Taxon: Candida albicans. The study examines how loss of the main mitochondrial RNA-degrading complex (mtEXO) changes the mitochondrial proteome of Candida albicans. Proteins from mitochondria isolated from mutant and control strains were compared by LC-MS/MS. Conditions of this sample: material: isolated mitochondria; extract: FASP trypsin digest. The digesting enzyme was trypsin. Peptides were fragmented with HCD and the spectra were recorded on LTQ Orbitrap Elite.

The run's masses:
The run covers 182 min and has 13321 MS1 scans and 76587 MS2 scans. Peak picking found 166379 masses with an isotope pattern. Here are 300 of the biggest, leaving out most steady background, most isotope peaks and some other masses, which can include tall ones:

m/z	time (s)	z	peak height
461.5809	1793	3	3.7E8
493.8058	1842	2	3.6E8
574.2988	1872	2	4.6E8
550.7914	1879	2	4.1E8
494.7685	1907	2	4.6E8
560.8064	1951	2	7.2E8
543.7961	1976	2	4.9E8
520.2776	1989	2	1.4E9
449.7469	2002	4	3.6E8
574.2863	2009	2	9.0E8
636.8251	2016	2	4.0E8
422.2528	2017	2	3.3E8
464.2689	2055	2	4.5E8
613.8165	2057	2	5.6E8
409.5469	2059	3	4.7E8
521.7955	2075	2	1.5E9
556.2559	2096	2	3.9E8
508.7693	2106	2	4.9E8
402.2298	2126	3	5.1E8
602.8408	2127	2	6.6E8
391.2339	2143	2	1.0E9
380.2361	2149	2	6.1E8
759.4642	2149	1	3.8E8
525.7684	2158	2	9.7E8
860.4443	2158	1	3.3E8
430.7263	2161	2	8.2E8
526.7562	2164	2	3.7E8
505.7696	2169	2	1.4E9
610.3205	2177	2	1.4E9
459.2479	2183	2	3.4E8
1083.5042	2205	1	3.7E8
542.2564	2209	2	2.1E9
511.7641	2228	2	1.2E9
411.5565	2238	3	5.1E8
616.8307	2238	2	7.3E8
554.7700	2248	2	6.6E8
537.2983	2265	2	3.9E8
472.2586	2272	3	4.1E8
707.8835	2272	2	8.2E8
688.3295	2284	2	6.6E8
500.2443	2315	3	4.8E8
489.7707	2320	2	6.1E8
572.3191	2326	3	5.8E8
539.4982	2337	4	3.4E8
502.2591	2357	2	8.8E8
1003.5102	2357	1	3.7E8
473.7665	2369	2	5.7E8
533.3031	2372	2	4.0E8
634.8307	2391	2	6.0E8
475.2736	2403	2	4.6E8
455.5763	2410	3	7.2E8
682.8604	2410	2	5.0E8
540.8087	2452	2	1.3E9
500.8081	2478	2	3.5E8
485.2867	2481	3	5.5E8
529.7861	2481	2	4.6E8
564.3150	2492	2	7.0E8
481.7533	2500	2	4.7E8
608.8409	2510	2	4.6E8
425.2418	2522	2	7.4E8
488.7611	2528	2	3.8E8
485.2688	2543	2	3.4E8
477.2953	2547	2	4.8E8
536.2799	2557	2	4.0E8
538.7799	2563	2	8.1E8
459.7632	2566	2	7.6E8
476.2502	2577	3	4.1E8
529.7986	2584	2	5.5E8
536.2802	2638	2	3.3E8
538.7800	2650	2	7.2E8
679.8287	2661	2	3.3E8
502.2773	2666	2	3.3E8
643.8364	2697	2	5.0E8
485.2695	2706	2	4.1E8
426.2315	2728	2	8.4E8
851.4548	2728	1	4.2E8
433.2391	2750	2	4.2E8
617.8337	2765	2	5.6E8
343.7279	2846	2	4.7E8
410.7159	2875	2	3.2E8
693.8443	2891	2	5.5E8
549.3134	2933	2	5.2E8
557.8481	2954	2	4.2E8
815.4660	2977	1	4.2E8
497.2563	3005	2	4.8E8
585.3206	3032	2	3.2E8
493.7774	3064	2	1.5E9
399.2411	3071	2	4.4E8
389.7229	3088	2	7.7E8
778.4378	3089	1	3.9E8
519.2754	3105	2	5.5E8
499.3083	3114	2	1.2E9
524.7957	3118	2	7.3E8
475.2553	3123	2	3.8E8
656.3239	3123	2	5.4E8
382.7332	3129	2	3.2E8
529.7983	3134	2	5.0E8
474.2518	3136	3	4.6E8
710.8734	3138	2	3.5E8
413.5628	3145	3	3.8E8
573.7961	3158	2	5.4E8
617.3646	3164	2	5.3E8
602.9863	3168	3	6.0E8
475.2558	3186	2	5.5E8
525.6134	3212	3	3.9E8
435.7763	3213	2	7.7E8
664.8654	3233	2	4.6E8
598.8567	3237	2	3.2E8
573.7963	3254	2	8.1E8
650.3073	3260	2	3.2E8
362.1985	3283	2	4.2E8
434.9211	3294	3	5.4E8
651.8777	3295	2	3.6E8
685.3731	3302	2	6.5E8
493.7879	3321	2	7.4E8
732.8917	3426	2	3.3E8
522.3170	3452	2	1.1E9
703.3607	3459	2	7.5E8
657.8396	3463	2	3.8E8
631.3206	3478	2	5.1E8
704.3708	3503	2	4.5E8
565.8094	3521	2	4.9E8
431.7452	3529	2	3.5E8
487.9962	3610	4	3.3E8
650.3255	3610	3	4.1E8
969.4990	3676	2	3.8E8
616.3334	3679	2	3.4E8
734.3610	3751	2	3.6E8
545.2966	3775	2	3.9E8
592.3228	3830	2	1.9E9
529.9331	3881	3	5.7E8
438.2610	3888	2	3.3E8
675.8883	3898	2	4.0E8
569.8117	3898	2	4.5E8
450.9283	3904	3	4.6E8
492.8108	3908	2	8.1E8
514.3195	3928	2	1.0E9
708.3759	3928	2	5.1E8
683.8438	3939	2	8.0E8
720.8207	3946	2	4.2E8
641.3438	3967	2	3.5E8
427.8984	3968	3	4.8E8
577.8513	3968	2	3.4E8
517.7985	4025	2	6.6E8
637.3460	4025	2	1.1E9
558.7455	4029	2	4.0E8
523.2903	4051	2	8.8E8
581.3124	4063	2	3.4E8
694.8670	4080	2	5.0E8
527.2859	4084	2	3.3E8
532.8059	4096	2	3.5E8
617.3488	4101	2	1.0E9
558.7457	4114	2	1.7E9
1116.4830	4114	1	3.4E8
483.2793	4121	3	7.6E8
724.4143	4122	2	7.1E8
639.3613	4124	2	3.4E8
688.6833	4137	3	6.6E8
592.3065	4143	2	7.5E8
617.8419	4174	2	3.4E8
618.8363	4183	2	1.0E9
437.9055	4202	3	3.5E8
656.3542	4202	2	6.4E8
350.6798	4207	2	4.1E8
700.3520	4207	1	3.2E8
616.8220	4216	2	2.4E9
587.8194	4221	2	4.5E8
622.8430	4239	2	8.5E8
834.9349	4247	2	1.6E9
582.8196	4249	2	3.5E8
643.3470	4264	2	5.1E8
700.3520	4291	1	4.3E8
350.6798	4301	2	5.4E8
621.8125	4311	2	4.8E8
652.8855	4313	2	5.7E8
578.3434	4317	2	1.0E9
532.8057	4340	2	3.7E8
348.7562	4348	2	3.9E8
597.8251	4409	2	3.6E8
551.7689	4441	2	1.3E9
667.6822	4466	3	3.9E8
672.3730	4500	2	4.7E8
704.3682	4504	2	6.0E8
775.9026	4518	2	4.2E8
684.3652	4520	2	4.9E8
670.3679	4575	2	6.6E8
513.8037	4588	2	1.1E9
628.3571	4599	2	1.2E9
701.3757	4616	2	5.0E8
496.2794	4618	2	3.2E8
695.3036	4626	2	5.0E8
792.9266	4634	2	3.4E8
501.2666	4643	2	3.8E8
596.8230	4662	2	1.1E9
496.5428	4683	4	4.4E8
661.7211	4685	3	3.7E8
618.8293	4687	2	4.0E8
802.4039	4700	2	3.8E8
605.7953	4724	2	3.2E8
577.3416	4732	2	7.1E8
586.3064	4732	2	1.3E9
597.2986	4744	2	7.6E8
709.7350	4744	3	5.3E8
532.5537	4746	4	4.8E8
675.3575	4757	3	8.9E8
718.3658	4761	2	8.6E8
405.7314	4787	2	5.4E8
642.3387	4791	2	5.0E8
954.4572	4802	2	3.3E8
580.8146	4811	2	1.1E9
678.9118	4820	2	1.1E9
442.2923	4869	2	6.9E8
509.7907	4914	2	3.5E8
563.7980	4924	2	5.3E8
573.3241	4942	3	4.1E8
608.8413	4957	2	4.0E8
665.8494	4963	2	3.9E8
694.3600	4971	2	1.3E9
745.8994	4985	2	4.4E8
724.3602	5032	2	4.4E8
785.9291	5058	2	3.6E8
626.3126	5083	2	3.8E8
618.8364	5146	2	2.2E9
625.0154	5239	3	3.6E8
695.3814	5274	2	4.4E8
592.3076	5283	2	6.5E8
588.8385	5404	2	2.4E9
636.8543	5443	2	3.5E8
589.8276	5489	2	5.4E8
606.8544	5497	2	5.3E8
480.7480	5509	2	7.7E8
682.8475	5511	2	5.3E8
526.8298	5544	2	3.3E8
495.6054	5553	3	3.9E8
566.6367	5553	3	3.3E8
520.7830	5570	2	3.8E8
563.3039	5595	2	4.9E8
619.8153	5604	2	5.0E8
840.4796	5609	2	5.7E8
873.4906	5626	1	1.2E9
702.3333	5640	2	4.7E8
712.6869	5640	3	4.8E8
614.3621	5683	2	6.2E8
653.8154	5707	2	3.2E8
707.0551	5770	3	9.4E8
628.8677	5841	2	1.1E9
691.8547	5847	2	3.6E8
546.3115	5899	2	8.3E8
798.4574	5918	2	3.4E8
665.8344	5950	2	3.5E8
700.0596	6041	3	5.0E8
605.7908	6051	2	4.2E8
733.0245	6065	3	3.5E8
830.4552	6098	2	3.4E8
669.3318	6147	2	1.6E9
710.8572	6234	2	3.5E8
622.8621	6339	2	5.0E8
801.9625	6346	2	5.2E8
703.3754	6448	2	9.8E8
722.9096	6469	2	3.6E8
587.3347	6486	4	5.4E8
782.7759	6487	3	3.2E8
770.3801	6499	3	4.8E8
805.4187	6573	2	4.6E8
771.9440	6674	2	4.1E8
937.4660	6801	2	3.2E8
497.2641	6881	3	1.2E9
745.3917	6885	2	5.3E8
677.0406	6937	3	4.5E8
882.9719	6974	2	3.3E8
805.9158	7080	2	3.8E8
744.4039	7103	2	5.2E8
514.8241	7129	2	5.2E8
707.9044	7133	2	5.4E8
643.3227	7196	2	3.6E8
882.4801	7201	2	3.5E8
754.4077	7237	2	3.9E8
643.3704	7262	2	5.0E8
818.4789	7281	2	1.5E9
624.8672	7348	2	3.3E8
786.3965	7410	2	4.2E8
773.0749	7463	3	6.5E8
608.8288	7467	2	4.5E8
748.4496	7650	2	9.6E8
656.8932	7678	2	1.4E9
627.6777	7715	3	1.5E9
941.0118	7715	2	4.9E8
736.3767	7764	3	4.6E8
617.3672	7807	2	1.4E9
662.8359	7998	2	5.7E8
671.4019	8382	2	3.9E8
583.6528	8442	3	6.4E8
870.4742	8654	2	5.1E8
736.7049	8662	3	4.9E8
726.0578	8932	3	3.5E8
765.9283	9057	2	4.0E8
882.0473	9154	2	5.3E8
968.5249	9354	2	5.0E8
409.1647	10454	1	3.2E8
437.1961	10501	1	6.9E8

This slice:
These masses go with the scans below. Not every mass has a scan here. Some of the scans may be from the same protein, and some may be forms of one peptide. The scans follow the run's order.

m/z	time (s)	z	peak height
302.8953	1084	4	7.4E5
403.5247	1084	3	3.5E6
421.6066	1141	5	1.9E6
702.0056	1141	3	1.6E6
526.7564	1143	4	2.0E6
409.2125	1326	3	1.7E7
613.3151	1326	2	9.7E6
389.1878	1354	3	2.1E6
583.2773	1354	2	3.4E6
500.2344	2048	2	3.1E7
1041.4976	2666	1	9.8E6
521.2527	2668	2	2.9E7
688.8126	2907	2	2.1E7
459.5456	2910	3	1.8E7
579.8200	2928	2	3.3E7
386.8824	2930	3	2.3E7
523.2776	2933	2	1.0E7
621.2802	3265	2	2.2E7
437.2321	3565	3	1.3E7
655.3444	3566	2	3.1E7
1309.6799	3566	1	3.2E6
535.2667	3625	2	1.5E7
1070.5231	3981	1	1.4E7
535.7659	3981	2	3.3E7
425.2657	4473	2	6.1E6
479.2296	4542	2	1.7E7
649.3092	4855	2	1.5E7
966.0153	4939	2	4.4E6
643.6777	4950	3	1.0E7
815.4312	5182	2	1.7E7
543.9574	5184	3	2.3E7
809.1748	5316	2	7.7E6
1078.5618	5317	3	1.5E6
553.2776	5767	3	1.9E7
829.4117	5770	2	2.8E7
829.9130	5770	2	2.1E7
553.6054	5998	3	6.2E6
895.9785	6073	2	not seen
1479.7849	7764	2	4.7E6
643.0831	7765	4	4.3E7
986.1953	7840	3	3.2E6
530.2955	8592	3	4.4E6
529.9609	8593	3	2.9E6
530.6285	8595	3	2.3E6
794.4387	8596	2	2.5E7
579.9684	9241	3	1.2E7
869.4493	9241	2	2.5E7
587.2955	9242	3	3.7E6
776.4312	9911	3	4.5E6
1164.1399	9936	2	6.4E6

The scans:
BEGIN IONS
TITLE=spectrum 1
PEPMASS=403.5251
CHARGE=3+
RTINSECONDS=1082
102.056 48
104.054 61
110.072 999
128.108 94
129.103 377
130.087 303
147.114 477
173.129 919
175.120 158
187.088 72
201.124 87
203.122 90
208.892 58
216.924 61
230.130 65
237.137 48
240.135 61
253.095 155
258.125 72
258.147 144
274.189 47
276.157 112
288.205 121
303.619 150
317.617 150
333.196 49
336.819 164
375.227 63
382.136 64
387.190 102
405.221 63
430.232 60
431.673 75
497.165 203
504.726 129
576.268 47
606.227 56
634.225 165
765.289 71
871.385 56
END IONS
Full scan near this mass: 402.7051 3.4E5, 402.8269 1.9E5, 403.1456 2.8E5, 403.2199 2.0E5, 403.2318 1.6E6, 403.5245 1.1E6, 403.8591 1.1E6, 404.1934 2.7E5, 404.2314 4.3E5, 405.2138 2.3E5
Sequences that fit:
1. SIHDEDHVEK (firm)
Matched peaks: imm. H (110.07) | a2 (173.13) | y1 (147.11) | y1-H2O (129.10) | y1-NH3 (130.09) | int HDED (497.17) | y8+++ (336.82) | int HD (253.10) | y2-H2O (258.15) | y8++ (504.73) | y2 (276.16) | b2 (201.12) | int HDE (382.14) | y3 (375.23) | y7 (871.39) | imm. E (102.06) | int HV (237.14)

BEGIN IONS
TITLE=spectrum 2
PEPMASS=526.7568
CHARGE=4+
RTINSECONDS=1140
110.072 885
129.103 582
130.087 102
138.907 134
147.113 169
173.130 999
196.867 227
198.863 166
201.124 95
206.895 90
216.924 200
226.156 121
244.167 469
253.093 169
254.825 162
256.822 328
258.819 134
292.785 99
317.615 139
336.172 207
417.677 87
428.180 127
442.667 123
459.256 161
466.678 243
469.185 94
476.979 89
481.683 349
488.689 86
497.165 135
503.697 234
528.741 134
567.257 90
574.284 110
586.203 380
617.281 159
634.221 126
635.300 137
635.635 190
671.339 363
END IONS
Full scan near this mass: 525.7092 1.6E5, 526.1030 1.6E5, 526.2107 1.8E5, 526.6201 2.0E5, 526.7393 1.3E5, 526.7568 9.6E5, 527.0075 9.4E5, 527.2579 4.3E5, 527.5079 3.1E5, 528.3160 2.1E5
Relative to scan 1, this peptide measures about 895.44 Da heavier. Shared peaks include that scan's b2 and y1. Moved by the same mass, divided by the ion's charge: that scan's y8+++ to 635.30 (y16+++ here).
Sequences that fit:
1. SIHDEDHVEKKDPDTNPK (good)
Matched peaks: a2 (173.13) | imm. H (110.07) | y1-H2O (129.10) | y2 (244.17) | y6 (671.34) | y6++ (336.17) | y16+++ isotope (635.64) | y1 (147.11) | int HD (253.09) | y4 (459.26) | y16+++ (635.30) | int HDED (497.17) | int PDTN (428.18) | y2-H2O (226.16) | y5 (574.28) | y1-NH3 (130.09) | b2 (201.12) | b7++ (417.68)

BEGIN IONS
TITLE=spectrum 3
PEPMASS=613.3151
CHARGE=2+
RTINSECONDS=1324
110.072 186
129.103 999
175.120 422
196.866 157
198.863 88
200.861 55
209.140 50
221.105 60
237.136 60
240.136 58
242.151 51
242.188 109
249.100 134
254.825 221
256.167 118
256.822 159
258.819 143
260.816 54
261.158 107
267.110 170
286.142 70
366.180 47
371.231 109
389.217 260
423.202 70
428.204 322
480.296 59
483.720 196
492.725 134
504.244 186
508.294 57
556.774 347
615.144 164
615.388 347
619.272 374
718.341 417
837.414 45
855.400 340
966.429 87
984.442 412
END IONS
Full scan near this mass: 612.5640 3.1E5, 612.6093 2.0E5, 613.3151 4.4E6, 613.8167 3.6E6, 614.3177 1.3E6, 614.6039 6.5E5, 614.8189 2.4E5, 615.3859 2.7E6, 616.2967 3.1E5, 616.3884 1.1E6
Sequences that fit:
1. IKEHVDDVDR (firm)
Matched peaks: y1 (175.12) | y6 (718.34) | y8 (984.44) | y5 (619.27) | y9++ (556.77) | y7 (855.40) | y7++ (428.20) | y3 (389.22) | y8-H2O++ (483.72) | y4 (504.24) | imm. H (110.07) | int EH (267.11) | y8++ (492.73) | int EH-H2O (249.10) | b2 (242.19) | b3 (371.23) | y8-H2O (966.43) | int HV (237.14) | a4 (480.30) | b4 (508.29) | int HV-CO (209.14) | int EHV (366.18) | b7 (837.41)

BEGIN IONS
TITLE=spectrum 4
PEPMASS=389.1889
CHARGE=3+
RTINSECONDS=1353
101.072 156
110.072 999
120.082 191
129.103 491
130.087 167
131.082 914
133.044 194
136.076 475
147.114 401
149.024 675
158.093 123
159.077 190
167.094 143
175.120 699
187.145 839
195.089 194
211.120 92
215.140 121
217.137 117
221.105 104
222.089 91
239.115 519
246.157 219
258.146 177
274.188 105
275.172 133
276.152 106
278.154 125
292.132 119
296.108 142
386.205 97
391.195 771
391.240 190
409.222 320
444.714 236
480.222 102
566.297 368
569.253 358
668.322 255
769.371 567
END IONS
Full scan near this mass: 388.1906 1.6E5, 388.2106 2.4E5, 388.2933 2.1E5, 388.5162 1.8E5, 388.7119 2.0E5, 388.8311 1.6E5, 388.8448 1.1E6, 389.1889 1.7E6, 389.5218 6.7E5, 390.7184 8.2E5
Sequences that fit:
1. SATHTVC[Carbamidomethyl]YAR (firm)
Matched peaks: imm. H (110.07) | a2 (131.08) | y1 (175.12) | y6 (769.37) | int TH (239.12) | imm. Y (136.08) | y4 (569.25) | y3 (409.22) | y5 (668.32) | y7-H2O++ (444.71) | y2 (246.16) | imm. C(cam) (133.04) | b2 (159.08) | y1-NH3 (158.09) | int TH-H2O (221.11) | b5-H2O (480.22) | int TH-CO (211.12)

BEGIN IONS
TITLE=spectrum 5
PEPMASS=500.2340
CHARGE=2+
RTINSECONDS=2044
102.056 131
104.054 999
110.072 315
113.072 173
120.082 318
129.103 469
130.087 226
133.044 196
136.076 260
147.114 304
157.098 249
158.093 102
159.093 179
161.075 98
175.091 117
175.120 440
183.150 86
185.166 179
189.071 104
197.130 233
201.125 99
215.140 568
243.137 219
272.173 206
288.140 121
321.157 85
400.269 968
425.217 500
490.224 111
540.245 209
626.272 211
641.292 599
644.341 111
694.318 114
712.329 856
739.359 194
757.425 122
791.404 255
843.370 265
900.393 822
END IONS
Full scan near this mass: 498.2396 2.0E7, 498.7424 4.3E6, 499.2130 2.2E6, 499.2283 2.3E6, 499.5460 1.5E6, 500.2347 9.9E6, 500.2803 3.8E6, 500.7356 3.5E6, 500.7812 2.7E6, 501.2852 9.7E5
Sequences that fit:
1. VGMATDSYR (firm)
Matched peaks: imm. M (104.05) | y6 (712.33) | y8 (900.39) | y5 (641.29) | y3 (425.22) | a2 (129.10) | y1 (175.12) | y7 (843.37) | imm. Y (136.08) | b2 (157.10) | y4 (540.25) | b3 (288.14) | y6-H2O (694.32) | int GM (189.07) | y1-NH3 (158.09) | int GM-CO (161.08) | y2-NH3 (321.16)

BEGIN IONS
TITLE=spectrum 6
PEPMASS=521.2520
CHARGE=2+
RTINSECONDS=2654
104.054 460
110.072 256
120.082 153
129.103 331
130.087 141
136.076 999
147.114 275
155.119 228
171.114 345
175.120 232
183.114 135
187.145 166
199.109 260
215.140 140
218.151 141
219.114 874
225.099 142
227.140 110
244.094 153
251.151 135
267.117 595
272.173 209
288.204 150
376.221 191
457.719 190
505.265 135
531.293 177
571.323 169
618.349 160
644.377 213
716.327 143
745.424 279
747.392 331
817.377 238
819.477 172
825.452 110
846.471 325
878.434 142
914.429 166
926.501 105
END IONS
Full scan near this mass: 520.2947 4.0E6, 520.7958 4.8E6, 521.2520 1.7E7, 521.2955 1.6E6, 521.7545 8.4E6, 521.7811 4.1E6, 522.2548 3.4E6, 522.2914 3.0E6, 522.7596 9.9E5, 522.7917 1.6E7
Sequences that fit:
1. YMEIESAAK (firm)
Matched peaks: imm. Y (136.08) | a2 (267.12) | imm. M (104.05) | y1-H2O (129.10) | y7 (747.39) | y1 (147.11) | y4 (376.22) | y6 (618.35) | y8 (878.43) | y2 (218.15) | y1-NH3 (130.09) | y5 (505.27)

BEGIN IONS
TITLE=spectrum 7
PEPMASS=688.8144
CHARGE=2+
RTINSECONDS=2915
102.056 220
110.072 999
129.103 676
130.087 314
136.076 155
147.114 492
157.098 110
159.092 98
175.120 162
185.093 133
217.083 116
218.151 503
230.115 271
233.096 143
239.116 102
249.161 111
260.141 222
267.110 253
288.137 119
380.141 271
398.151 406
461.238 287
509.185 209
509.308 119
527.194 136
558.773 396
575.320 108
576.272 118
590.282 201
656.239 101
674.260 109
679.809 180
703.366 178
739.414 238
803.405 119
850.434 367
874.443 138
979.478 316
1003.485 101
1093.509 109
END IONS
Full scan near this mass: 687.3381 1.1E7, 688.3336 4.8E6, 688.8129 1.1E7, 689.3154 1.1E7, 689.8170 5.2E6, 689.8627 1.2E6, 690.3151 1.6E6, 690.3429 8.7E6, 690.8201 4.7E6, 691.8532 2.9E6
Sequences that fit:
1. EMHEFLEGGEAK (firm)
Matched peaks: imm. H (110.07) | y1-H2O (129.10) | y2 (218.15) | y1 (147.11) | b3 (398.15) | y10++ (558.77) | y8 (850.43) | y9 (979.48) | y1-NH3 (130.09) | y5 (461.24) | b3-H2O (380.14) | int HE (267.11) | a1 (102.06) | b4-H2O (509.19) | y6 (590.28) | parent-H2O++ (679.81) | y7 (703.37) | a2 (233.10) | b4 (527.19) | b5 (674.26) | int HE-CO (239.12)

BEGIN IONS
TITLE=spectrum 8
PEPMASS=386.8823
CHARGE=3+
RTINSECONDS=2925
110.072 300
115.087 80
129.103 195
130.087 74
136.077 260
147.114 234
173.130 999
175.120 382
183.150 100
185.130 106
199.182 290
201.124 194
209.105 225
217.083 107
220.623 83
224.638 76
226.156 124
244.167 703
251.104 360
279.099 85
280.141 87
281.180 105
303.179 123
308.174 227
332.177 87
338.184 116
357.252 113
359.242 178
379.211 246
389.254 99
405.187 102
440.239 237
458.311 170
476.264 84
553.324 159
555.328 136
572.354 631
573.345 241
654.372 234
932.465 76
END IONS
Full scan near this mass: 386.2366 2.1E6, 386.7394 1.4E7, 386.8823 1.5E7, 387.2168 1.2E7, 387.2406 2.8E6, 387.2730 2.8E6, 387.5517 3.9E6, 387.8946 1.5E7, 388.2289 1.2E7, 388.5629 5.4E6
Sequences that fit:
1. LIDYTLHQR (firm)
Matched peaks: y1 (175.12) | imm. H (110.07) | a2 (199.18) | imm. Y (136.08) | int LHQ (379.21) | y3 (440.24) | y5 (654.37) | y4 (553.32) | y2 (303.18) | y3++ (220.62) | y7 (932.47)

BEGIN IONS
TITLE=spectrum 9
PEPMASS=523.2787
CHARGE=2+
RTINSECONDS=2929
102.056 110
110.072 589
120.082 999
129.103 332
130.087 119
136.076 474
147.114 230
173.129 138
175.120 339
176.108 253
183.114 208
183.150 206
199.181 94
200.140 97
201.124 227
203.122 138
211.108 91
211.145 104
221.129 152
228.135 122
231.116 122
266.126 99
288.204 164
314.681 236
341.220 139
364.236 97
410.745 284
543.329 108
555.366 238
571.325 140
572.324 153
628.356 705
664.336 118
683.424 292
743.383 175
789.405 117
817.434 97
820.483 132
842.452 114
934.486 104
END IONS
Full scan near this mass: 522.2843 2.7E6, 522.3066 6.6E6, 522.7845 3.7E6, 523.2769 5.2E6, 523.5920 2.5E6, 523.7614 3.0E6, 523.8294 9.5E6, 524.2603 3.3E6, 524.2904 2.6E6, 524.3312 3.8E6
Sequences that fit:
1. IDYTLHQR (speculative)
Matched peaks: imm. H (110.07) | imm. Y (136.08) | y1 (175.12) | a2 (201.12) | b6 (743.38) | y6 (817.43) | b2-H2O (211.11)

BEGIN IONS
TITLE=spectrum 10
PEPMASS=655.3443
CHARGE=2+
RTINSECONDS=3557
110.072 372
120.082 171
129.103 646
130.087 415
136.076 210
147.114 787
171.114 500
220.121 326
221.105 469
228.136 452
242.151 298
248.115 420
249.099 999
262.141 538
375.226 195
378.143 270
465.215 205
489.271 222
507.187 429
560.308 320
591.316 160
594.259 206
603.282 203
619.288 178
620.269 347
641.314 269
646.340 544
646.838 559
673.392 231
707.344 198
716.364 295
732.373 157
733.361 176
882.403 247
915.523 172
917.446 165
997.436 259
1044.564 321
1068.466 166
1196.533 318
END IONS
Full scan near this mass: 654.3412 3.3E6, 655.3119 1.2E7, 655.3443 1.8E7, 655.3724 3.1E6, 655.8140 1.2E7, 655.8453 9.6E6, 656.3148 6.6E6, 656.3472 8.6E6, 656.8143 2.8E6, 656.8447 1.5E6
Sequences that fit:
1. QHEELLANLDK (firm)
Matched peaks: b2-NH3 (249.10) | y1 (147.11) | y1-H2O (129.10) | parent-NH3++ (646.84) | parent-H2O++ (646.34) | y2 (262.14) | int NL (228.14) | b4-NH3 (507.19) | b2-H2O (248.12) | y1-NH3 (130.09) | imm. H (110.07) | b5-NH3 (620.27) | y9 (1044.56) | y5 (560.31) | b3-NH3 (378.14) | y6 (673.39) | y4 (489.27) | y3 (375.23) | b5-H2O (619.29) | b6-NH3 (733.36) | y8 (915.52) | b8-H2O (917.45) | y10++ (591.32) | b6-H2O (732.37)

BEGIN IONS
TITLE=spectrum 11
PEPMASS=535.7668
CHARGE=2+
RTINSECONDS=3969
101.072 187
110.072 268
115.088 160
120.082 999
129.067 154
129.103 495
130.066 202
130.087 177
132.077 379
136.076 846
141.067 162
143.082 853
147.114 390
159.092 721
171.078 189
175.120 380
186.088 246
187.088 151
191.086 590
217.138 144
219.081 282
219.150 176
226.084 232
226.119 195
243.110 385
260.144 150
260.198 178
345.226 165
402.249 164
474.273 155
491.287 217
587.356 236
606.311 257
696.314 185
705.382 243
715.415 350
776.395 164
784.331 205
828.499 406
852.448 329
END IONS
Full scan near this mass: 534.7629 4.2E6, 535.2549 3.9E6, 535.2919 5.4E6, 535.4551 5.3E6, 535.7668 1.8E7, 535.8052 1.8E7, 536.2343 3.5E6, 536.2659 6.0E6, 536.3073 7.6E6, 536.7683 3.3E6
Sequences that fit:
1. SMFVDSGSLK (firm)
Matched peaks: imm. F (120.08) | a2 (191.09) | y1-H2O (129.10) | y1 (147.11) | y8 (852.45) | b2 (219.08) | y6 (606.31) | y7 (705.38) | y5 (491.29) | y2 (260.20) | y1-NH3 (130.09)
Further peaks fit a co-eluting peptide: NQLQIEGLR, charge 2, m/z 535.80; its peaks: y1 (175.12) | b2 (243.11) | y3 (345.23) | y4 (474.27) | y5 (587.36) | y6 (715.42) | y7 (828.50)

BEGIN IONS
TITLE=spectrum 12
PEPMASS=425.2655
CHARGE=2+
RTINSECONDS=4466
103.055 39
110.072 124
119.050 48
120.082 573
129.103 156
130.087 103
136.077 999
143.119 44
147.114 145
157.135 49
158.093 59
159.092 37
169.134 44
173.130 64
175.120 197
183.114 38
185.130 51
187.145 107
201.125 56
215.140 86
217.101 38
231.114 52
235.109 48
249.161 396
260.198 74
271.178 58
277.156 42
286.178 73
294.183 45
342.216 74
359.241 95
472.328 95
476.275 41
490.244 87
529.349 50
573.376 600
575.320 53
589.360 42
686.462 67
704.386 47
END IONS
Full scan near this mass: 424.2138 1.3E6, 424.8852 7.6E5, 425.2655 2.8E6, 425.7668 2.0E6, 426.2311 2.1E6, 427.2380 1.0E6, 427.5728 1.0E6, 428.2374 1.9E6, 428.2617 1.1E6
Sequences that fit:
1. YITIALR (firm)
Matched peaks: imm. Y (136.08) | y5 (573.38) | a2 (249.16) | y1 (175.12) | int IT-CO (187.15) | y4 (472.33) | y3 (359.24) | int IT (215.14) | y3-NH3 (342.22) | int TIA (286.18) | y6 (686.46) | y1-NH3 (158.09) | y2-NH3 (271.18) | int IA (185.13) | int IA-CO (157.14) | b2 (277.16)

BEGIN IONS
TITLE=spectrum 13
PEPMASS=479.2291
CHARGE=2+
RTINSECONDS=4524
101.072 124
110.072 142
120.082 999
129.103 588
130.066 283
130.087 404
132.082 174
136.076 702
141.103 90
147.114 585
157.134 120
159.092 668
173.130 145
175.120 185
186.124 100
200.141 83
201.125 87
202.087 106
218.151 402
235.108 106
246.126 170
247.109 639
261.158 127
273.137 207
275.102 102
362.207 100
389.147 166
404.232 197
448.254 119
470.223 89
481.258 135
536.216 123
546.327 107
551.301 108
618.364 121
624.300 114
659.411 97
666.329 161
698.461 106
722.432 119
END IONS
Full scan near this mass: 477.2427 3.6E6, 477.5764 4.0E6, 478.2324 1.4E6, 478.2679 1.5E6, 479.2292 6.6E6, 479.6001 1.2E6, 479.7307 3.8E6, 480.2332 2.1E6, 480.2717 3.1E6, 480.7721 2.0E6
Sequences that fit:
1. QYDFWAK (firm)
Matched peaks: imm. F (120.08) | imm. Y (136.08) | imm. W (159.09) | y1-H2O (129.10) | y1 (147.11) | y1-NH3 (130.09) | y2 (218.15) | y3 (404.23) | b3-H2O (389.15) | y5 (666.33) | a1 (101.07) | b4-H2O (536.22) | y4 (551.30) | b2-NH3 (275.10) | parent-H2O++ (470.22) | y2-NH3 (201.13) | y2-H2O (200.14)

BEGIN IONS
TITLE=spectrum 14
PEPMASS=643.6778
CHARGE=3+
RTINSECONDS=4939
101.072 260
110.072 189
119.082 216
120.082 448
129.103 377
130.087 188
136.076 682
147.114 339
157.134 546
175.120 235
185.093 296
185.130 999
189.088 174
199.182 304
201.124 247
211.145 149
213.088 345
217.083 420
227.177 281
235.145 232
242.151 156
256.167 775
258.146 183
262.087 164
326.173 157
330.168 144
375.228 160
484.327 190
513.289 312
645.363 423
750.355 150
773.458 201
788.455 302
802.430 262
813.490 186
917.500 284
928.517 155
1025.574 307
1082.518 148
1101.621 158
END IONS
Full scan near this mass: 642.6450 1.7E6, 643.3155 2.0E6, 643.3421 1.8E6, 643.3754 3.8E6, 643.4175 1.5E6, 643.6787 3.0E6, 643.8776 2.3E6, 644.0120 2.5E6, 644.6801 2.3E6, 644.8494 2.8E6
Sequences that fit:
1. DPILQTRPEQFDITQK (tentative)
Matched peaks: imm. F (120.08) | y1-H2O (129.10) | b2 (213.09) | y1 (147.11) | a2 (185.09) | y13++ (802.43) | imm. Q (101.07) | y1-NH3 (130.09) | y2-NH3 (258.15) | b3 (326.17)
Further peaks fit a co-eluting peptide: IAALESAGVVVEK, charge 2, m/z 643.37; its peaks: b2 (185.13) | b3 (256.17) | y8 (788.46) | y9 (917.50) | y11 (1101.62)

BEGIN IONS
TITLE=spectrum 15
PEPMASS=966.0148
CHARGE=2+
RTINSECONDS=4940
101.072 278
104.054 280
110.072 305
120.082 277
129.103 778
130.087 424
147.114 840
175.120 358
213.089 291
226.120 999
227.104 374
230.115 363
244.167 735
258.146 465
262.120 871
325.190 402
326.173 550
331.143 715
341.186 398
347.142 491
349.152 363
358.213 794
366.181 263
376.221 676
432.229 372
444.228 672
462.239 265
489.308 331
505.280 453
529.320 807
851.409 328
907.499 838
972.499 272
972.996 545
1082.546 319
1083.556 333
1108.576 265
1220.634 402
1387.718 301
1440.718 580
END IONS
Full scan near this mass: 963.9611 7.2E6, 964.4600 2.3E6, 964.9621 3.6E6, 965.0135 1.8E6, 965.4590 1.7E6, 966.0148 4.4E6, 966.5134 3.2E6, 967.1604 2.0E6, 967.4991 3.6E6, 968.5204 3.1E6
Sequences that fit:
1. DPILQTRPEQFDITQK picked at isotope +2 (good)
Matched peaks: y1 (147.11) | y15++ (907.50) | y3-H2O (358.21) | y1-H2O (129.10) | y3 (376.22) | b12 (1440.72) | b3 (326.17) | y2-NH3 (258.15) | y1-NH3 (130.09) | y4 (489.31) | b2 (213.09) | imm. Q (101.07) | imm. F (120.08)

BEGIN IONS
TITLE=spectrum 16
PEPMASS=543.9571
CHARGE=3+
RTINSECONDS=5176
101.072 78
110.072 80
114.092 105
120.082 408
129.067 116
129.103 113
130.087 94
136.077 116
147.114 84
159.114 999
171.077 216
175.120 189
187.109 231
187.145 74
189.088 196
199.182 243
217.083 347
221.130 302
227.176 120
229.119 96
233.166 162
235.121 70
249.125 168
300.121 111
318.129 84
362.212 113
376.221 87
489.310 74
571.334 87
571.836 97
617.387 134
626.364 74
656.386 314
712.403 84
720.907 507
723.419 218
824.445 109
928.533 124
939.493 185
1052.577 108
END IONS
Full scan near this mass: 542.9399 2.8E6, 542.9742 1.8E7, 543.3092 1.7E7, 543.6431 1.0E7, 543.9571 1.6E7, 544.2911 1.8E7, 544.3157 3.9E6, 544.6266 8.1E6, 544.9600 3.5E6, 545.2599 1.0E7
Sequences that fit:
1. TDTFIIDTPHIGATK (firm)
Matched peaks: imm. F (120.08) | b2 (217.08) | y7 (723.42) | a2 (189.09) | y9 (939.49) | y7++ (362.21) | y1-H2O (129.10) | b3-H2O (300.12) | y10 (1052.58) | y1-NH3 (130.09) | y4 (376.22) | y1 (147.11) | b3 (318.13) | imm. H (110.07) | y5 (489.31) | y6 (626.36)

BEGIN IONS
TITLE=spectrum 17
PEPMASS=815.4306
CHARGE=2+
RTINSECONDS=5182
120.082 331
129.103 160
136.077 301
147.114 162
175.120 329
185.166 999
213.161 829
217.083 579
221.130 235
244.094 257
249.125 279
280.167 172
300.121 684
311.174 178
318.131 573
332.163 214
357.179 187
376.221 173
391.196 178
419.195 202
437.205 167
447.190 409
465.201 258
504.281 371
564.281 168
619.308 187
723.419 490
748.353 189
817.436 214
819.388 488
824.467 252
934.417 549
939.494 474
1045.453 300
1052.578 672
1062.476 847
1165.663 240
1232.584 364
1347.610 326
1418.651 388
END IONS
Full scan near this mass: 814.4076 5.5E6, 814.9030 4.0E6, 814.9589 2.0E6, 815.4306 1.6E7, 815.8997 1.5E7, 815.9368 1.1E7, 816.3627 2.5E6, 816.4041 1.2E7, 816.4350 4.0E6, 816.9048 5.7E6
Same neutral mass as scan 16, at another charge and at about the same time. Recurring here: scan 16's b2, b3, y1, y4, y7, y9 and y10.
Sequences that fit:
1. TDTFIIDTPHIGATK (firm)
Matched peaks: b3-H2O (300.12) | y10 (1052.58) | b2 (217.08) | b3 (318.13) | y7 (723.42) | y9 (939.49) | b4-H2O (447.19) | imm. F (120.08) | b4 (465.20) | y8 (824.47) | y11 (1165.66) | y4 (376.22) | a4 (437.21) | y1 (147.11) | y1-H2O (129.10)
Further peaks fit a co-eluting peptide: VLADGIQDAEDLSER, charge 2, m/z 815.90; its peaks: y1 (175.12) | b2 (213.16) | y3 (391.20) | y4 (504.28) | y5 (619.31) | y6 (748.35) | y7 (819.39) | y8 (934.42) | y9 (1062.48) | y11 (1232.58) | y12 (1347.61) | y13 (1418.65)

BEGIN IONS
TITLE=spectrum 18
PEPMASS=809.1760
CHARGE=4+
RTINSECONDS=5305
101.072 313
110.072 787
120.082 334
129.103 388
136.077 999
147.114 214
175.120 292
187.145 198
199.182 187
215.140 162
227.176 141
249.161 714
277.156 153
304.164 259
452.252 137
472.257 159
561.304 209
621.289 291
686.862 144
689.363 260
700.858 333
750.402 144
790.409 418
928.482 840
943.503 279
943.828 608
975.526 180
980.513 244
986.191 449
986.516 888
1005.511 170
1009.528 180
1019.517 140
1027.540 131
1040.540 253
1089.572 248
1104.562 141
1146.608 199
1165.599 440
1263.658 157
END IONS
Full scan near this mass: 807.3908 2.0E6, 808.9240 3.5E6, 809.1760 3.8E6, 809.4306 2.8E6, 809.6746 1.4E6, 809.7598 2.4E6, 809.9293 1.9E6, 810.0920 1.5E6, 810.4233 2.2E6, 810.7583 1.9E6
Sequences that fit:
1. LYQSIERDPILQTRPEQFDITQKEER picked at isotope +1 (good)
Matched peaks: imm. Y (136.08) | a2 (249.16) | y24+++ (986.19) | y9 (1165.60) | y6 (790.41) | imm. F (120.08) | imm. Q (101.07) | y1 (175.12) | y23+++ (943.50) | y5 (689.36) | y2 (304.16) | y25+++ (1040.54) | y4 (561.30) | int IT-CO (187.15) | int IL-CO (199.18) | y16++ (1009.53) | b8 (1005.51) | int IT (215.14) | b21-H2O++ (1263.66) | b2 (277.16) | int IL (227.18) | y7++ (452.25)

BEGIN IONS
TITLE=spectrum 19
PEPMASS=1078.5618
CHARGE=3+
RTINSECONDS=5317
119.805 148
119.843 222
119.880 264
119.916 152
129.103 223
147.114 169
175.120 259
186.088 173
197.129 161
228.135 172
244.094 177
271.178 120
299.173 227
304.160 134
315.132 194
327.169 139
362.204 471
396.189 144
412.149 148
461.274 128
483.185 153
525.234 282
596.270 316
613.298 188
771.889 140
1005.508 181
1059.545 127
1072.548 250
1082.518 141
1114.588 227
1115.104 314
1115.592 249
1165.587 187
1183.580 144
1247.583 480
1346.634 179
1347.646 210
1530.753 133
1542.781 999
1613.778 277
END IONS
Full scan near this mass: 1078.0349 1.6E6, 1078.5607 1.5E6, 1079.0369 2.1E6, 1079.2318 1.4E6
Sequences that fit:
1. LYQSIERDPILQTRPEQFDITQKEER picked at isotope +1 (tentative)
Matched peaks: y1 (175.12) | parent-NH3+++ (1072.55) | y18++ (1114.59) | y9 (1165.59) | b8 (1005.51) | y2 (304.16)

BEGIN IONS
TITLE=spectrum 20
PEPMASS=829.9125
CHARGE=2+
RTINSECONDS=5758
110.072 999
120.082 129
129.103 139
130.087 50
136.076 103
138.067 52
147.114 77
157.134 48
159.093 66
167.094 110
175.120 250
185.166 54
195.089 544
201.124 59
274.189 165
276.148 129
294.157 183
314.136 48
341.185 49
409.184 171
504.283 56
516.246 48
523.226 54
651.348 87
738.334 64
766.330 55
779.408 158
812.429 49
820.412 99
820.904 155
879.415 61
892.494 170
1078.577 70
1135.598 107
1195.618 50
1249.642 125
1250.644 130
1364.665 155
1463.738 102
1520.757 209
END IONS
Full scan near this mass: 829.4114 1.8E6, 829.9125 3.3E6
Sequences that fit:
1. HGVDNGWIQFTEVR picked at isotope +1 (firm)
Matched peaks: imm. H (110.07) | b2 (195.09) | y1 (175.12) | y13 (1520.76) | b3 (294.16) | b4 (409.18) | y7 (892.49) | y2 (274.19) | y6 (779.41) | y11 (1364.67) | parent-NH3++ (820.90) | y10 isotope (1250.64) | b3-H2O (276.15) | imm. F (120.08) | y10 (1249.64) | a2 (167.09) | y9 (1135.60) | y12 (1463.74) | parent-H2O++ (820.41) | y5 (651.35) | y8 (1078.58) | imm. W (159.09) | a7 (738.33) | b8 (879.42) | y4 (504.28) | b7 (766.33) | b5 (523.23)

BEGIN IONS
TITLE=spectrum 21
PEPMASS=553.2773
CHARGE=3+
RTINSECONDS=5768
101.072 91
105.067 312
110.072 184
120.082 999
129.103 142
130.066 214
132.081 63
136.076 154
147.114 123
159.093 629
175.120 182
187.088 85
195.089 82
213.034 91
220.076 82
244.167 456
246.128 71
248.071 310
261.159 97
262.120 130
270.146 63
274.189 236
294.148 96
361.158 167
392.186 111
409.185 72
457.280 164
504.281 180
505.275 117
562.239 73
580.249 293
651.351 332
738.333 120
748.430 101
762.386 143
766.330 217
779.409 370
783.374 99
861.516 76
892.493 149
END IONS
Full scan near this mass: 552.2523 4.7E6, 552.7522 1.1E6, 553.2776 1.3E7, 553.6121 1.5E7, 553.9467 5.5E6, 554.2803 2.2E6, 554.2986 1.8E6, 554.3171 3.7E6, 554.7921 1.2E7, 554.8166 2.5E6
Sequences that fit:
1. HGVDNGWIQFTEVR (firm)
Matched peaks: imm. F (120.08) | imm. W (159.09) | y6 (779.41) | y5 (651.35) | b6 (580.25) | y2 (274.19) | b7 (766.33) | imm. H (110.07) | y1 (175.12) | y4 (504.28) | y7 (892.49) | y6-NH3 (762.39) | b5++ (262.12) | a7 (738.33) | imm. Q (101.07) | b2 (195.09) | b6-H2O (562.24) | b4 (409.19)

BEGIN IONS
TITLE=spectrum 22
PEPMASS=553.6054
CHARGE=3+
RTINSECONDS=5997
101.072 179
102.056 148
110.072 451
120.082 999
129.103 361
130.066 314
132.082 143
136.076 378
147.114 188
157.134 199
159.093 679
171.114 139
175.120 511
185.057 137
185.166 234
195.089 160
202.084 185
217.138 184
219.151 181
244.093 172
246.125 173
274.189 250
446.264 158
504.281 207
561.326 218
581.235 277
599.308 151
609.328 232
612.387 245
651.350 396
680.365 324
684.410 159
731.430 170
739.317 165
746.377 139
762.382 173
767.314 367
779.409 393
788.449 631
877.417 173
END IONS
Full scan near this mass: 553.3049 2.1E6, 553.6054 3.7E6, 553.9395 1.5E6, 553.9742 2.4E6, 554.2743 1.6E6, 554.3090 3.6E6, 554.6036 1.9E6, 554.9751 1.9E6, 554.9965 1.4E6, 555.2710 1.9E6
Against scan 21, this peptide measures about 0.98 Da heavier. The peaks in common include scan 21's b2, y1, y2, y4, y5 and y6. Shifted by that mass: scan 21's b6 to 581.24, b7 to 767.31.
Sequences that fit:
1. HGVDN[Deamidated]GWIQFTEVR (good)
Matched peaks: imm. F (120.08) | imm. W (159.09) | y1 (175.12) | imm. H (110.07) | y5 (651.35) | y6 (779.41) | b7 (767.31) | b6 (581.24) | y2 (274.19) | y4 (504.28) | imm. Q (101.07) | y6-NH3 (762.38) | a7 (739.32) | b2 (195.09) | imm. E (102.06)

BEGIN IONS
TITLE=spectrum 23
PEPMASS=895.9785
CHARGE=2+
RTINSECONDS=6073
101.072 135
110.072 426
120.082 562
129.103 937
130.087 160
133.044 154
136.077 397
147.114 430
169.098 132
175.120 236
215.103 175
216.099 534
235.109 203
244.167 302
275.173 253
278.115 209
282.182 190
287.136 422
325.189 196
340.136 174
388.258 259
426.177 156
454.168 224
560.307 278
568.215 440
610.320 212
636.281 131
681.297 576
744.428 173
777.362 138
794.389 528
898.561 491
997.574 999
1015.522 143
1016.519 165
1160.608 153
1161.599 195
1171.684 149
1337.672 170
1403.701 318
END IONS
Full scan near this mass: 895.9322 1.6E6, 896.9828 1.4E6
Sequences that fit:
1. DSNHNLLPGVAIGDIGAK (firm)
Matched peaks: y11 (997.57) | y1-H2O (129.10) | b6 (681.30) | b7 (794.39) | b5 (568.22) | y1 (147.11) | imm. H (110.07) | b14 (1403.70) | y6 (560.31) | y4 (388.26) | y3 (275.17) | b4 (454.17) | int PGVA (325.19) | y8 (744.43) | y1-NH3 (130.09) | a4 (426.18) | b7-NH3 (777.36)

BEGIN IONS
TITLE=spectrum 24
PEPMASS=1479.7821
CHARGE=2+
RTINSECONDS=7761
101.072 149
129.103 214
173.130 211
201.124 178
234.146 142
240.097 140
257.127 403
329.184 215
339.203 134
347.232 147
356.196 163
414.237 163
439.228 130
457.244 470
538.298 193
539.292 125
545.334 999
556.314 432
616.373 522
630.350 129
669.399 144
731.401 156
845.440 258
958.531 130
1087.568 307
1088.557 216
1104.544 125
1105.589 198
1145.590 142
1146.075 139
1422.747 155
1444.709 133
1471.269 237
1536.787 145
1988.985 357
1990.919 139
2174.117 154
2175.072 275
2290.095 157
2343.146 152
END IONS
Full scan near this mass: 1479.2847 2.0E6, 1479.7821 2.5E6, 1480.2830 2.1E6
Sequences that fit:
1. TVQQVLN[Deamidated]GKPLQDSTLEFLNDAPTLSK picked at isotope +1 (good)
Matched peaks: y5 (545.33) | y6 (616.37) | b4 (457.24) | b5 (556.31) | int QQ (257.13) | y20++ (1087.57) | y8 (845.44) | y10-NH3 (1088.56) | b3 (329.18) | y1-H2O (129.10) | a2 (173.13) | y10 (1105.59) | b5-H2O (538.30) | b2 (201.12) | int VQQ (356.20) | int LN[Deamidated]GK (414.24) | y7 (731.40) | b13 (1422.75) | y20 (2174.12) | imm. Q (101.07) | y3 (347.23) | b6 (669.40) | y2 (234.15) | int PLQ (339.20) | b4-H2O (439.23) | y9 (958.53) | b5-NH3 (539.29)

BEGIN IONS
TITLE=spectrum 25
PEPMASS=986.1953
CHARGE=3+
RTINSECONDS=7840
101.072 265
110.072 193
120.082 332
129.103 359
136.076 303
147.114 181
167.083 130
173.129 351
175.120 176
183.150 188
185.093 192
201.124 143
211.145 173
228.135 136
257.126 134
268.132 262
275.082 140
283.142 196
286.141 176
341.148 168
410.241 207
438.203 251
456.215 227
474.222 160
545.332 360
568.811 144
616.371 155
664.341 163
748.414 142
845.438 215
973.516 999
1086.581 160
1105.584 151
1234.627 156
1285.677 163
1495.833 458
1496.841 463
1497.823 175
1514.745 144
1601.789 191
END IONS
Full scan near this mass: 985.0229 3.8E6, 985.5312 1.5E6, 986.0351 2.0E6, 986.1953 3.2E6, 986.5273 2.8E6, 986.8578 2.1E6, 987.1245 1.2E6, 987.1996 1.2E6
Sequences that fit:
1. TVQQVLNGKPLQDSTLEFLNDAPTLSK (good)
Matched peaks: y5 (545.33) | y1-H2O (129.10) | a2 (173.13) | imm. F (120.08) | imm. Q (101.07) | y8 (845.44) | y1 (147.11) | y11 (1234.63) | y6 (616.37) | y10 (1105.58) | b2 (201.12)

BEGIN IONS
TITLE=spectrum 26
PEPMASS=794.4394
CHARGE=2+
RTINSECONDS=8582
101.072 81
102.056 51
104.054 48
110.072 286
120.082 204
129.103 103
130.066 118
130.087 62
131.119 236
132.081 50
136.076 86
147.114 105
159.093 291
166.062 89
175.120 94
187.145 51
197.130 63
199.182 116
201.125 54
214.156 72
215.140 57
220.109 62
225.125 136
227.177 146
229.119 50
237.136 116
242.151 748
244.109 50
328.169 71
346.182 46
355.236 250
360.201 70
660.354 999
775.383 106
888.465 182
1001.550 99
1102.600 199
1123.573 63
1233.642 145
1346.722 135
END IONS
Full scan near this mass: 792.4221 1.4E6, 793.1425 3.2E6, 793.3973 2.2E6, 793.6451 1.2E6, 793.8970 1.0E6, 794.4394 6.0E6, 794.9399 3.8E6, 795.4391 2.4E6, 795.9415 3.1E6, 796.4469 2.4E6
Sequences that fit:
1. LQLMTIIDPSMGIR (firm)
Matched peaks: y6 (660.35) | b2 (242.15) | b3 (355.24) | y10 (1102.60) | y8 (888.47) | int II (227.18) | y11 (1233.64) | b2-NH3 (225.13) | y12 (1346.72) | int II-CO (199.18) | y7 (775.38) | y9 (1001.55) | y1 (175.12) | imm. Q (101.07) | a2 (214.16) | int LMT-H2O (328.17) | int TI-H2O (197.13) | int TI (215.14) | int ID-CO (201.13) | int TI-CO (187.15) | int ID (229.12) | imm. M (104.05) | int LMT (346.18)

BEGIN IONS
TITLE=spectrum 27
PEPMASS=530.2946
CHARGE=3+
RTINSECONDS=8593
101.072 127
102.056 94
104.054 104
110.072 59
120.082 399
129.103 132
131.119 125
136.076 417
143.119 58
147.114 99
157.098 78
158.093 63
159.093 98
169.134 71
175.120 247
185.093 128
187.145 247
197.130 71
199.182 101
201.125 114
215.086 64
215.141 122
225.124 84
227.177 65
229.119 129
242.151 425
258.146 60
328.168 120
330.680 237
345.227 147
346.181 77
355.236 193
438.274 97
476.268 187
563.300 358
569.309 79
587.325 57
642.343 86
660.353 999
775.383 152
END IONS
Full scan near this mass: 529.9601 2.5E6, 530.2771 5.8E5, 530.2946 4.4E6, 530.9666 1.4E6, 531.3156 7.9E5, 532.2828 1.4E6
Sequences that fit:
1. LQLMTIIDPSMGIR picked at isotope +1 (firm)
Matched peaks: y6 (660.35) | b2 (242.15) | y5 (563.30) | int TI-CO (187.15) | y1 (175.12) | y6++ (330.68) | b3 (355.24) | y4 (476.27) | y7 (775.38) | y3 (345.23) | int ID (229.12) | int PS (185.09) | imm. Q (101.07) | int TI (215.14) | int LMT-H2O (328.17) | int ID-CO (201.13) | imm. M (104.05) | int II-CO (199.18) | y6-H2O (642.34) | b2-NH3 (225.12) | b5-H2O (569.31) | int PS-CO (157.10) | int LMT (346.18) | int TI-H2O (197.13) | int II (227.18) | y1-NH3 (158.09) | b5 (587.33)

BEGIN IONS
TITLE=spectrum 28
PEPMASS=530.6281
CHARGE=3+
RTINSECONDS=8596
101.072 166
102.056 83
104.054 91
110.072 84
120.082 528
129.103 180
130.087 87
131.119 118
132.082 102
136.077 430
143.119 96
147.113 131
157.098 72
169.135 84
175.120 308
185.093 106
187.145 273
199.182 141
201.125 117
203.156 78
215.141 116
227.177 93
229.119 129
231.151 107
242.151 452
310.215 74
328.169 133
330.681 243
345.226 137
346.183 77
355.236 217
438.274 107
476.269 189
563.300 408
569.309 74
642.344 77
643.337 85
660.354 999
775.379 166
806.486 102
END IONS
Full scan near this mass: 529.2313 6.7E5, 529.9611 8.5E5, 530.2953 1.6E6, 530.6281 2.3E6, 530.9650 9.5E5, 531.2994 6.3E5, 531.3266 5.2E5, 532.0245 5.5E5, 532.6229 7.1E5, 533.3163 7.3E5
Sequences that fit:
1. LQLMTIIDPSMGIR picked at isotope +2 (firm)
Matched peaks: y6 (660.35) | b2 (242.15) | y5 (563.30) | y1 (175.12) | int TI-CO (187.15) | y6++ (330.68) | b3 (355.24) | y4 (476.27) | y7 (775.38) | imm. Q (101.07) | int II-CO (199.18) | y3 (345.23) | int LMT-H2O (328.17) | int ID (229.12) | int ID-CO (201.13) | int TI (215.14) | int PS (185.09) | int II (227.18) | imm. M (104.05) | int LMT (346.18) | y6-H2O (642.34) | b5-H2O (569.31) | int PS-CO (157.10)

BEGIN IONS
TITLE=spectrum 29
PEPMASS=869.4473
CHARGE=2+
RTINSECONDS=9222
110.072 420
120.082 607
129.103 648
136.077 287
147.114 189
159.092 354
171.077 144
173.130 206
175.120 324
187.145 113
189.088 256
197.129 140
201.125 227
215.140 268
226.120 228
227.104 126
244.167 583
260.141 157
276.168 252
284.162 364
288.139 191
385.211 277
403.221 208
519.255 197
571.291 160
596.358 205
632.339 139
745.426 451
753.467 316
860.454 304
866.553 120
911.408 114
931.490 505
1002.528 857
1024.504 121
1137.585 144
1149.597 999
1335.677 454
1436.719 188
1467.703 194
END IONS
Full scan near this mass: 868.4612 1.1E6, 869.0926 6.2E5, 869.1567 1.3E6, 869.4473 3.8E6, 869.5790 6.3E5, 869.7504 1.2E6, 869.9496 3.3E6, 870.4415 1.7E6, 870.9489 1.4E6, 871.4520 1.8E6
Sequences that fit:
1. STLTWFAADLINETR (firm)
Matched peaks: y10 (1149.60) | y9 (1002.53) | imm. F (120.08) | y8 (931.49) | y11 (1335.68) | y6 (745.43) | b3-H2O (284.16) | imm. W (159.09) | y1 (175.12) | y7 (860.45) | b4-H2O (385.21) | int TL (215.14) | b2 (189.09) | y2 (276.17) | b4 (403.22) | y4 (519.26) | int TW (288.14) | y12 (1436.72) | b5-H2O (571.29) | int TW-CO (260.14) | b2-H2O (171.08) | int TL-H2O (197.13) | y5 (632.34) | int TL-CO (187.15)

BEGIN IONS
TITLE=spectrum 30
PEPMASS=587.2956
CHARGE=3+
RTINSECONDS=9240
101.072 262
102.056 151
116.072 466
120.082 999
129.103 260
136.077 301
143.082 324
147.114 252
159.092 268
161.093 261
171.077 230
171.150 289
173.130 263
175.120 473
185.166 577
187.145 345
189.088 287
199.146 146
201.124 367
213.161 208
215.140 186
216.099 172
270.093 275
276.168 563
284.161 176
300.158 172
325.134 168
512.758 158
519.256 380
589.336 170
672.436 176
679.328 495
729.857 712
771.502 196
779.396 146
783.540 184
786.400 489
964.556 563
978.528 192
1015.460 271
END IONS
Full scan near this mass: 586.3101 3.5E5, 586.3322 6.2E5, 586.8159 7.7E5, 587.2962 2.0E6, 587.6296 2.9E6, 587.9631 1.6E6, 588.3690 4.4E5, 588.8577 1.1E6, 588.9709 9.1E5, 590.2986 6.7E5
Relative to scan 29, the neutral mass is about 21.98 Da heavier. The peaks in common include that scan's b2, y1, y2 and y4.
Sequences that fit:
1. STLTWFAADLINETR, carrying a sodium ion in place of a proton (+21.982 Da) at an undetermined site (good)
Matched peaks: imm. F (120.08) | y12++ (729.86) | y2 (276.17) | y11++ (679.33) | y13++ (786.40) | y1 (175.12) | y4 (519.26) | int TL-CO (187.15) | int AA (143.08) | b2 (189.09) | b9 (1015.46) | imm. W (159.09) | a2 (161.09) | b2-H2O (171.08) | int TL (215.14) | b3-H2O (284.16) | y9++ (512.76) | imm. E (102.06)

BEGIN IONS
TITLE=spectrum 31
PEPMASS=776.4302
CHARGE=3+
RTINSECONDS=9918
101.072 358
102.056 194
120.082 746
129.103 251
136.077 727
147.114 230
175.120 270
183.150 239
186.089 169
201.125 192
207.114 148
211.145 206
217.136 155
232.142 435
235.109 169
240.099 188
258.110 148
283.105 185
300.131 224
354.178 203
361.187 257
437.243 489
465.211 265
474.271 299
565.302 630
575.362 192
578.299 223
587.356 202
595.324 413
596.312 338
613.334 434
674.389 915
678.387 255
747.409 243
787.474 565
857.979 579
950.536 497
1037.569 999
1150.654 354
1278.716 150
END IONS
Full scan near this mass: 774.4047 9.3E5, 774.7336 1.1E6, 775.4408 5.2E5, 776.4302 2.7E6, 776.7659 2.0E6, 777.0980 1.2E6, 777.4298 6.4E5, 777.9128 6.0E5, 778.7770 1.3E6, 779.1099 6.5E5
Sequences that fit:
1. QGNVTLPPLEQLSYISLLEGR (firm)
Matched peaks: y9 (1037.57) | y6 (674.39) | imm. Y (136.08) | int PPLEQ (565.30) | y15++ (857.98) | y7 (787.47) | y8 (950.54) | int PPLE (437.24) | y2 (232.14) | b6 (613.33) | b6-H2O (595.32) | a1 (101.07) | y10 (1150.65) | b6-NH3 (596.31) | y4 (474.27) | y1 (175.12) | y3 (361.19) | int PPLEQL (678.39) | int LP-CO (183.15) | b3 (300.13) | int LP (211.15) | y5 (587.36) | imm. E (102.06) | int VT (201.13) | int EQ-H2O (240.10) | b3-NH3 (283.11) | b2 (186.09) | y11 (1278.72) | int EQ (258.11)

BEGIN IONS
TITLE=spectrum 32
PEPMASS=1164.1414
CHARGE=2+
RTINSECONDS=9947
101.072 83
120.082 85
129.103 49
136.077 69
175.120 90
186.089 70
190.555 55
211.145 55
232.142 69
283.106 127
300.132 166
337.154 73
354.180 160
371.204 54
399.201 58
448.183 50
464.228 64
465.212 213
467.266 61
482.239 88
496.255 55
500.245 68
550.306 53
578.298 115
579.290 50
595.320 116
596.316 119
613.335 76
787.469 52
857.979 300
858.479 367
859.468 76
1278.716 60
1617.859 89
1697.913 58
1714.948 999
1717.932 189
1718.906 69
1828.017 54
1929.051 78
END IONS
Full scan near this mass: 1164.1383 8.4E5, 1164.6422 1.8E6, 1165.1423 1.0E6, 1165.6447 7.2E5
The same neutral mass as scan 31, at another charge and at about the same time. Shared peaks include that scan's b2, b3, b6, y1, y2, y7, y11 and y15++.
Sequences that fit:
1. QGNVTLPPLEQLSYISLLEGR (firm)
Matched peaks: y15 (1714.95) | y15++ isotope (858.48) | y15++ (857.98) | b3 (300.13) | b3-NH3 (283.11) | b6-H2O (595.32) | y1 (175.12) | b5-H2O (482.24) | a1 (101.07) | b6 (613.34) | b2 (186.09) | imm. Y (136.08) | y2 (232.14) | b5 (500.25) | y11 (1278.72) | y15-NH3 (1697.91) | b4 (399.20) | int LP (211.15) | a4 (371.20) | y16 (1828.02) | y7 (787.47)

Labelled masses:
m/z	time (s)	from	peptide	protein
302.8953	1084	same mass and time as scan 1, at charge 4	SIHDEDHVEK	PXP2
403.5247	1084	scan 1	SIHDEDHVEK	PXP2
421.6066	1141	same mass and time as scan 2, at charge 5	SIHDEDHVEKKDPDTNPK	PXP2
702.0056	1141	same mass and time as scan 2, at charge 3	SIHDEDHVEKKDPDTNPK	PXP2
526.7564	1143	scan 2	SIHDEDHVEKKDPDTNPK	PXP2
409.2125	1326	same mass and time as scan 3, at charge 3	IKEHVDDVDR	PXP2
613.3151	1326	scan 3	IKEHVDDVDR	PXP2
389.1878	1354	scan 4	SATHTVC[Carbamidomethyl]YAR	PXP2
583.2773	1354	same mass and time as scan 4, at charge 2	SATHTVC[Carbamidomethyl]YAR	PXP2
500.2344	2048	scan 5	VGMATDSYR	PXP2
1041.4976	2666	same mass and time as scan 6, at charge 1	YMEIESAAK	PXP2
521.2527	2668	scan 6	YMEIESAAK	PXP2
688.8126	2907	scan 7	EMHEFLEGGEAK	PXP2
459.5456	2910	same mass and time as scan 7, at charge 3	EMHEFLEGGEAK	PXP2
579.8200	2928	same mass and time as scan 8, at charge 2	LIDYTLHQR	PXP2
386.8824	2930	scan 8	LIDYTLHQR	PXP2
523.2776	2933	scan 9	IDYTLHQR (only a guess)	PXP2, if the peptide is right
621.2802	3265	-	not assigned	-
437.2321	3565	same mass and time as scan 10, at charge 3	QHEELLANLDK	PXP2
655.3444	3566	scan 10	QHEELLANLDK	PXP2
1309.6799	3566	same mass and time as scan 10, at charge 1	QHEELLANLDK	PXP2
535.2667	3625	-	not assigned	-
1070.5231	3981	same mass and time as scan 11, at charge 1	SMFVDSGSLK	PXP2
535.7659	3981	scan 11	SMFVDSGSLK	PXP2
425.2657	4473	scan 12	YITIALR	PXP2
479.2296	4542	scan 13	QYDFWAK	PXP2
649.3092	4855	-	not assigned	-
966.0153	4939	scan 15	DPILQTRPEQFDITQK picked at isotope +2	PXP2
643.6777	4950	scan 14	DPILQTRPEQFDITQK (uncertain)	PXP2, if the peptide is right
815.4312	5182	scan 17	TDTFIIDTPHIGATK	PXP2
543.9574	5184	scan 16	TDTFIIDTPHIGATK	PXP2
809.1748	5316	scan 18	LYQSIERDPILQTRPEQFDITQKEER picked at isotope +1	PXP2
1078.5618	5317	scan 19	LYQSIERDPILQTRPEQFDITQKEER picked at isotope +1 (uncertain)	PXP2, if the peptide is right
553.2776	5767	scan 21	HGVDNGWIQFTEVR	PXP2
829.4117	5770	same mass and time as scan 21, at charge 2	HGVDNGWIQFTEVR	PXP2
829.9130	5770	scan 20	HGVDNGWIQFTEVR picked at isotope +1	PXP2
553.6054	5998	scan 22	HGVDN[Deamidated]GWIQFTEVR	PXP2
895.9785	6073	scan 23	DSNHNLLPGVAIGDIGAK	PXP2
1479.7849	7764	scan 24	TVQQVLN[Deamidated]GKPLQDSTLEFLNDAPTLSK picked at isotope +1	PXP2
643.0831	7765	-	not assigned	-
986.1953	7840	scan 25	TVQQVLNGKPLQDSTLEFLNDAPTLSK	PXP2
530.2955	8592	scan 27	LQLMTIIDPSMGIR picked at isotope +1	PXP2
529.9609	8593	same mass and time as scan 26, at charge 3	LQLMTIIDPSMGIR	PXP2
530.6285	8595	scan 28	LQLMTIIDPSMGIR picked at isotope +2	PXP2
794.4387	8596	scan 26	LQLMTIIDPSMGIR	PXP2
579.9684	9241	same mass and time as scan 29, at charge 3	STLTWFAADLINETR	PXP2
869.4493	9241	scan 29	STLTWFAADLINETR	PXP2
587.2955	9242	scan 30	STLTWFAADLINETR plus a sodium ion in place of a proton (+21.982 Da), site not determined	PXP2
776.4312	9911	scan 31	QGNVTLPPLEQLSYISLLEGR	PXP2
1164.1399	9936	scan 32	QGNVTLPPLEQLSYISLLEGR	PXP2

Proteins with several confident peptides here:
- Scans 1, 2, 3, 4, 5, 6, 7, 8, 10, 11, 12, 13, 15, 16, 17, 18, 20, 21, 22, 23, 24, 25, 26, 27, 28, 29, 30, 31 and 32: 21 peptides of Acyl-coenzyme A oxidase (PXP2, Q5AJD6). These scans cover residues 7-24, 55-66, 73-98, 111-119, 124-137, 157-163, 201-215, 224-233, 252-269, 273-286, 302-331, 336-342, 361-369, 391-401, 420-444, 489-515 and 523-532 of its 724 residues. Scans 9, 14 and 19 may belong here too.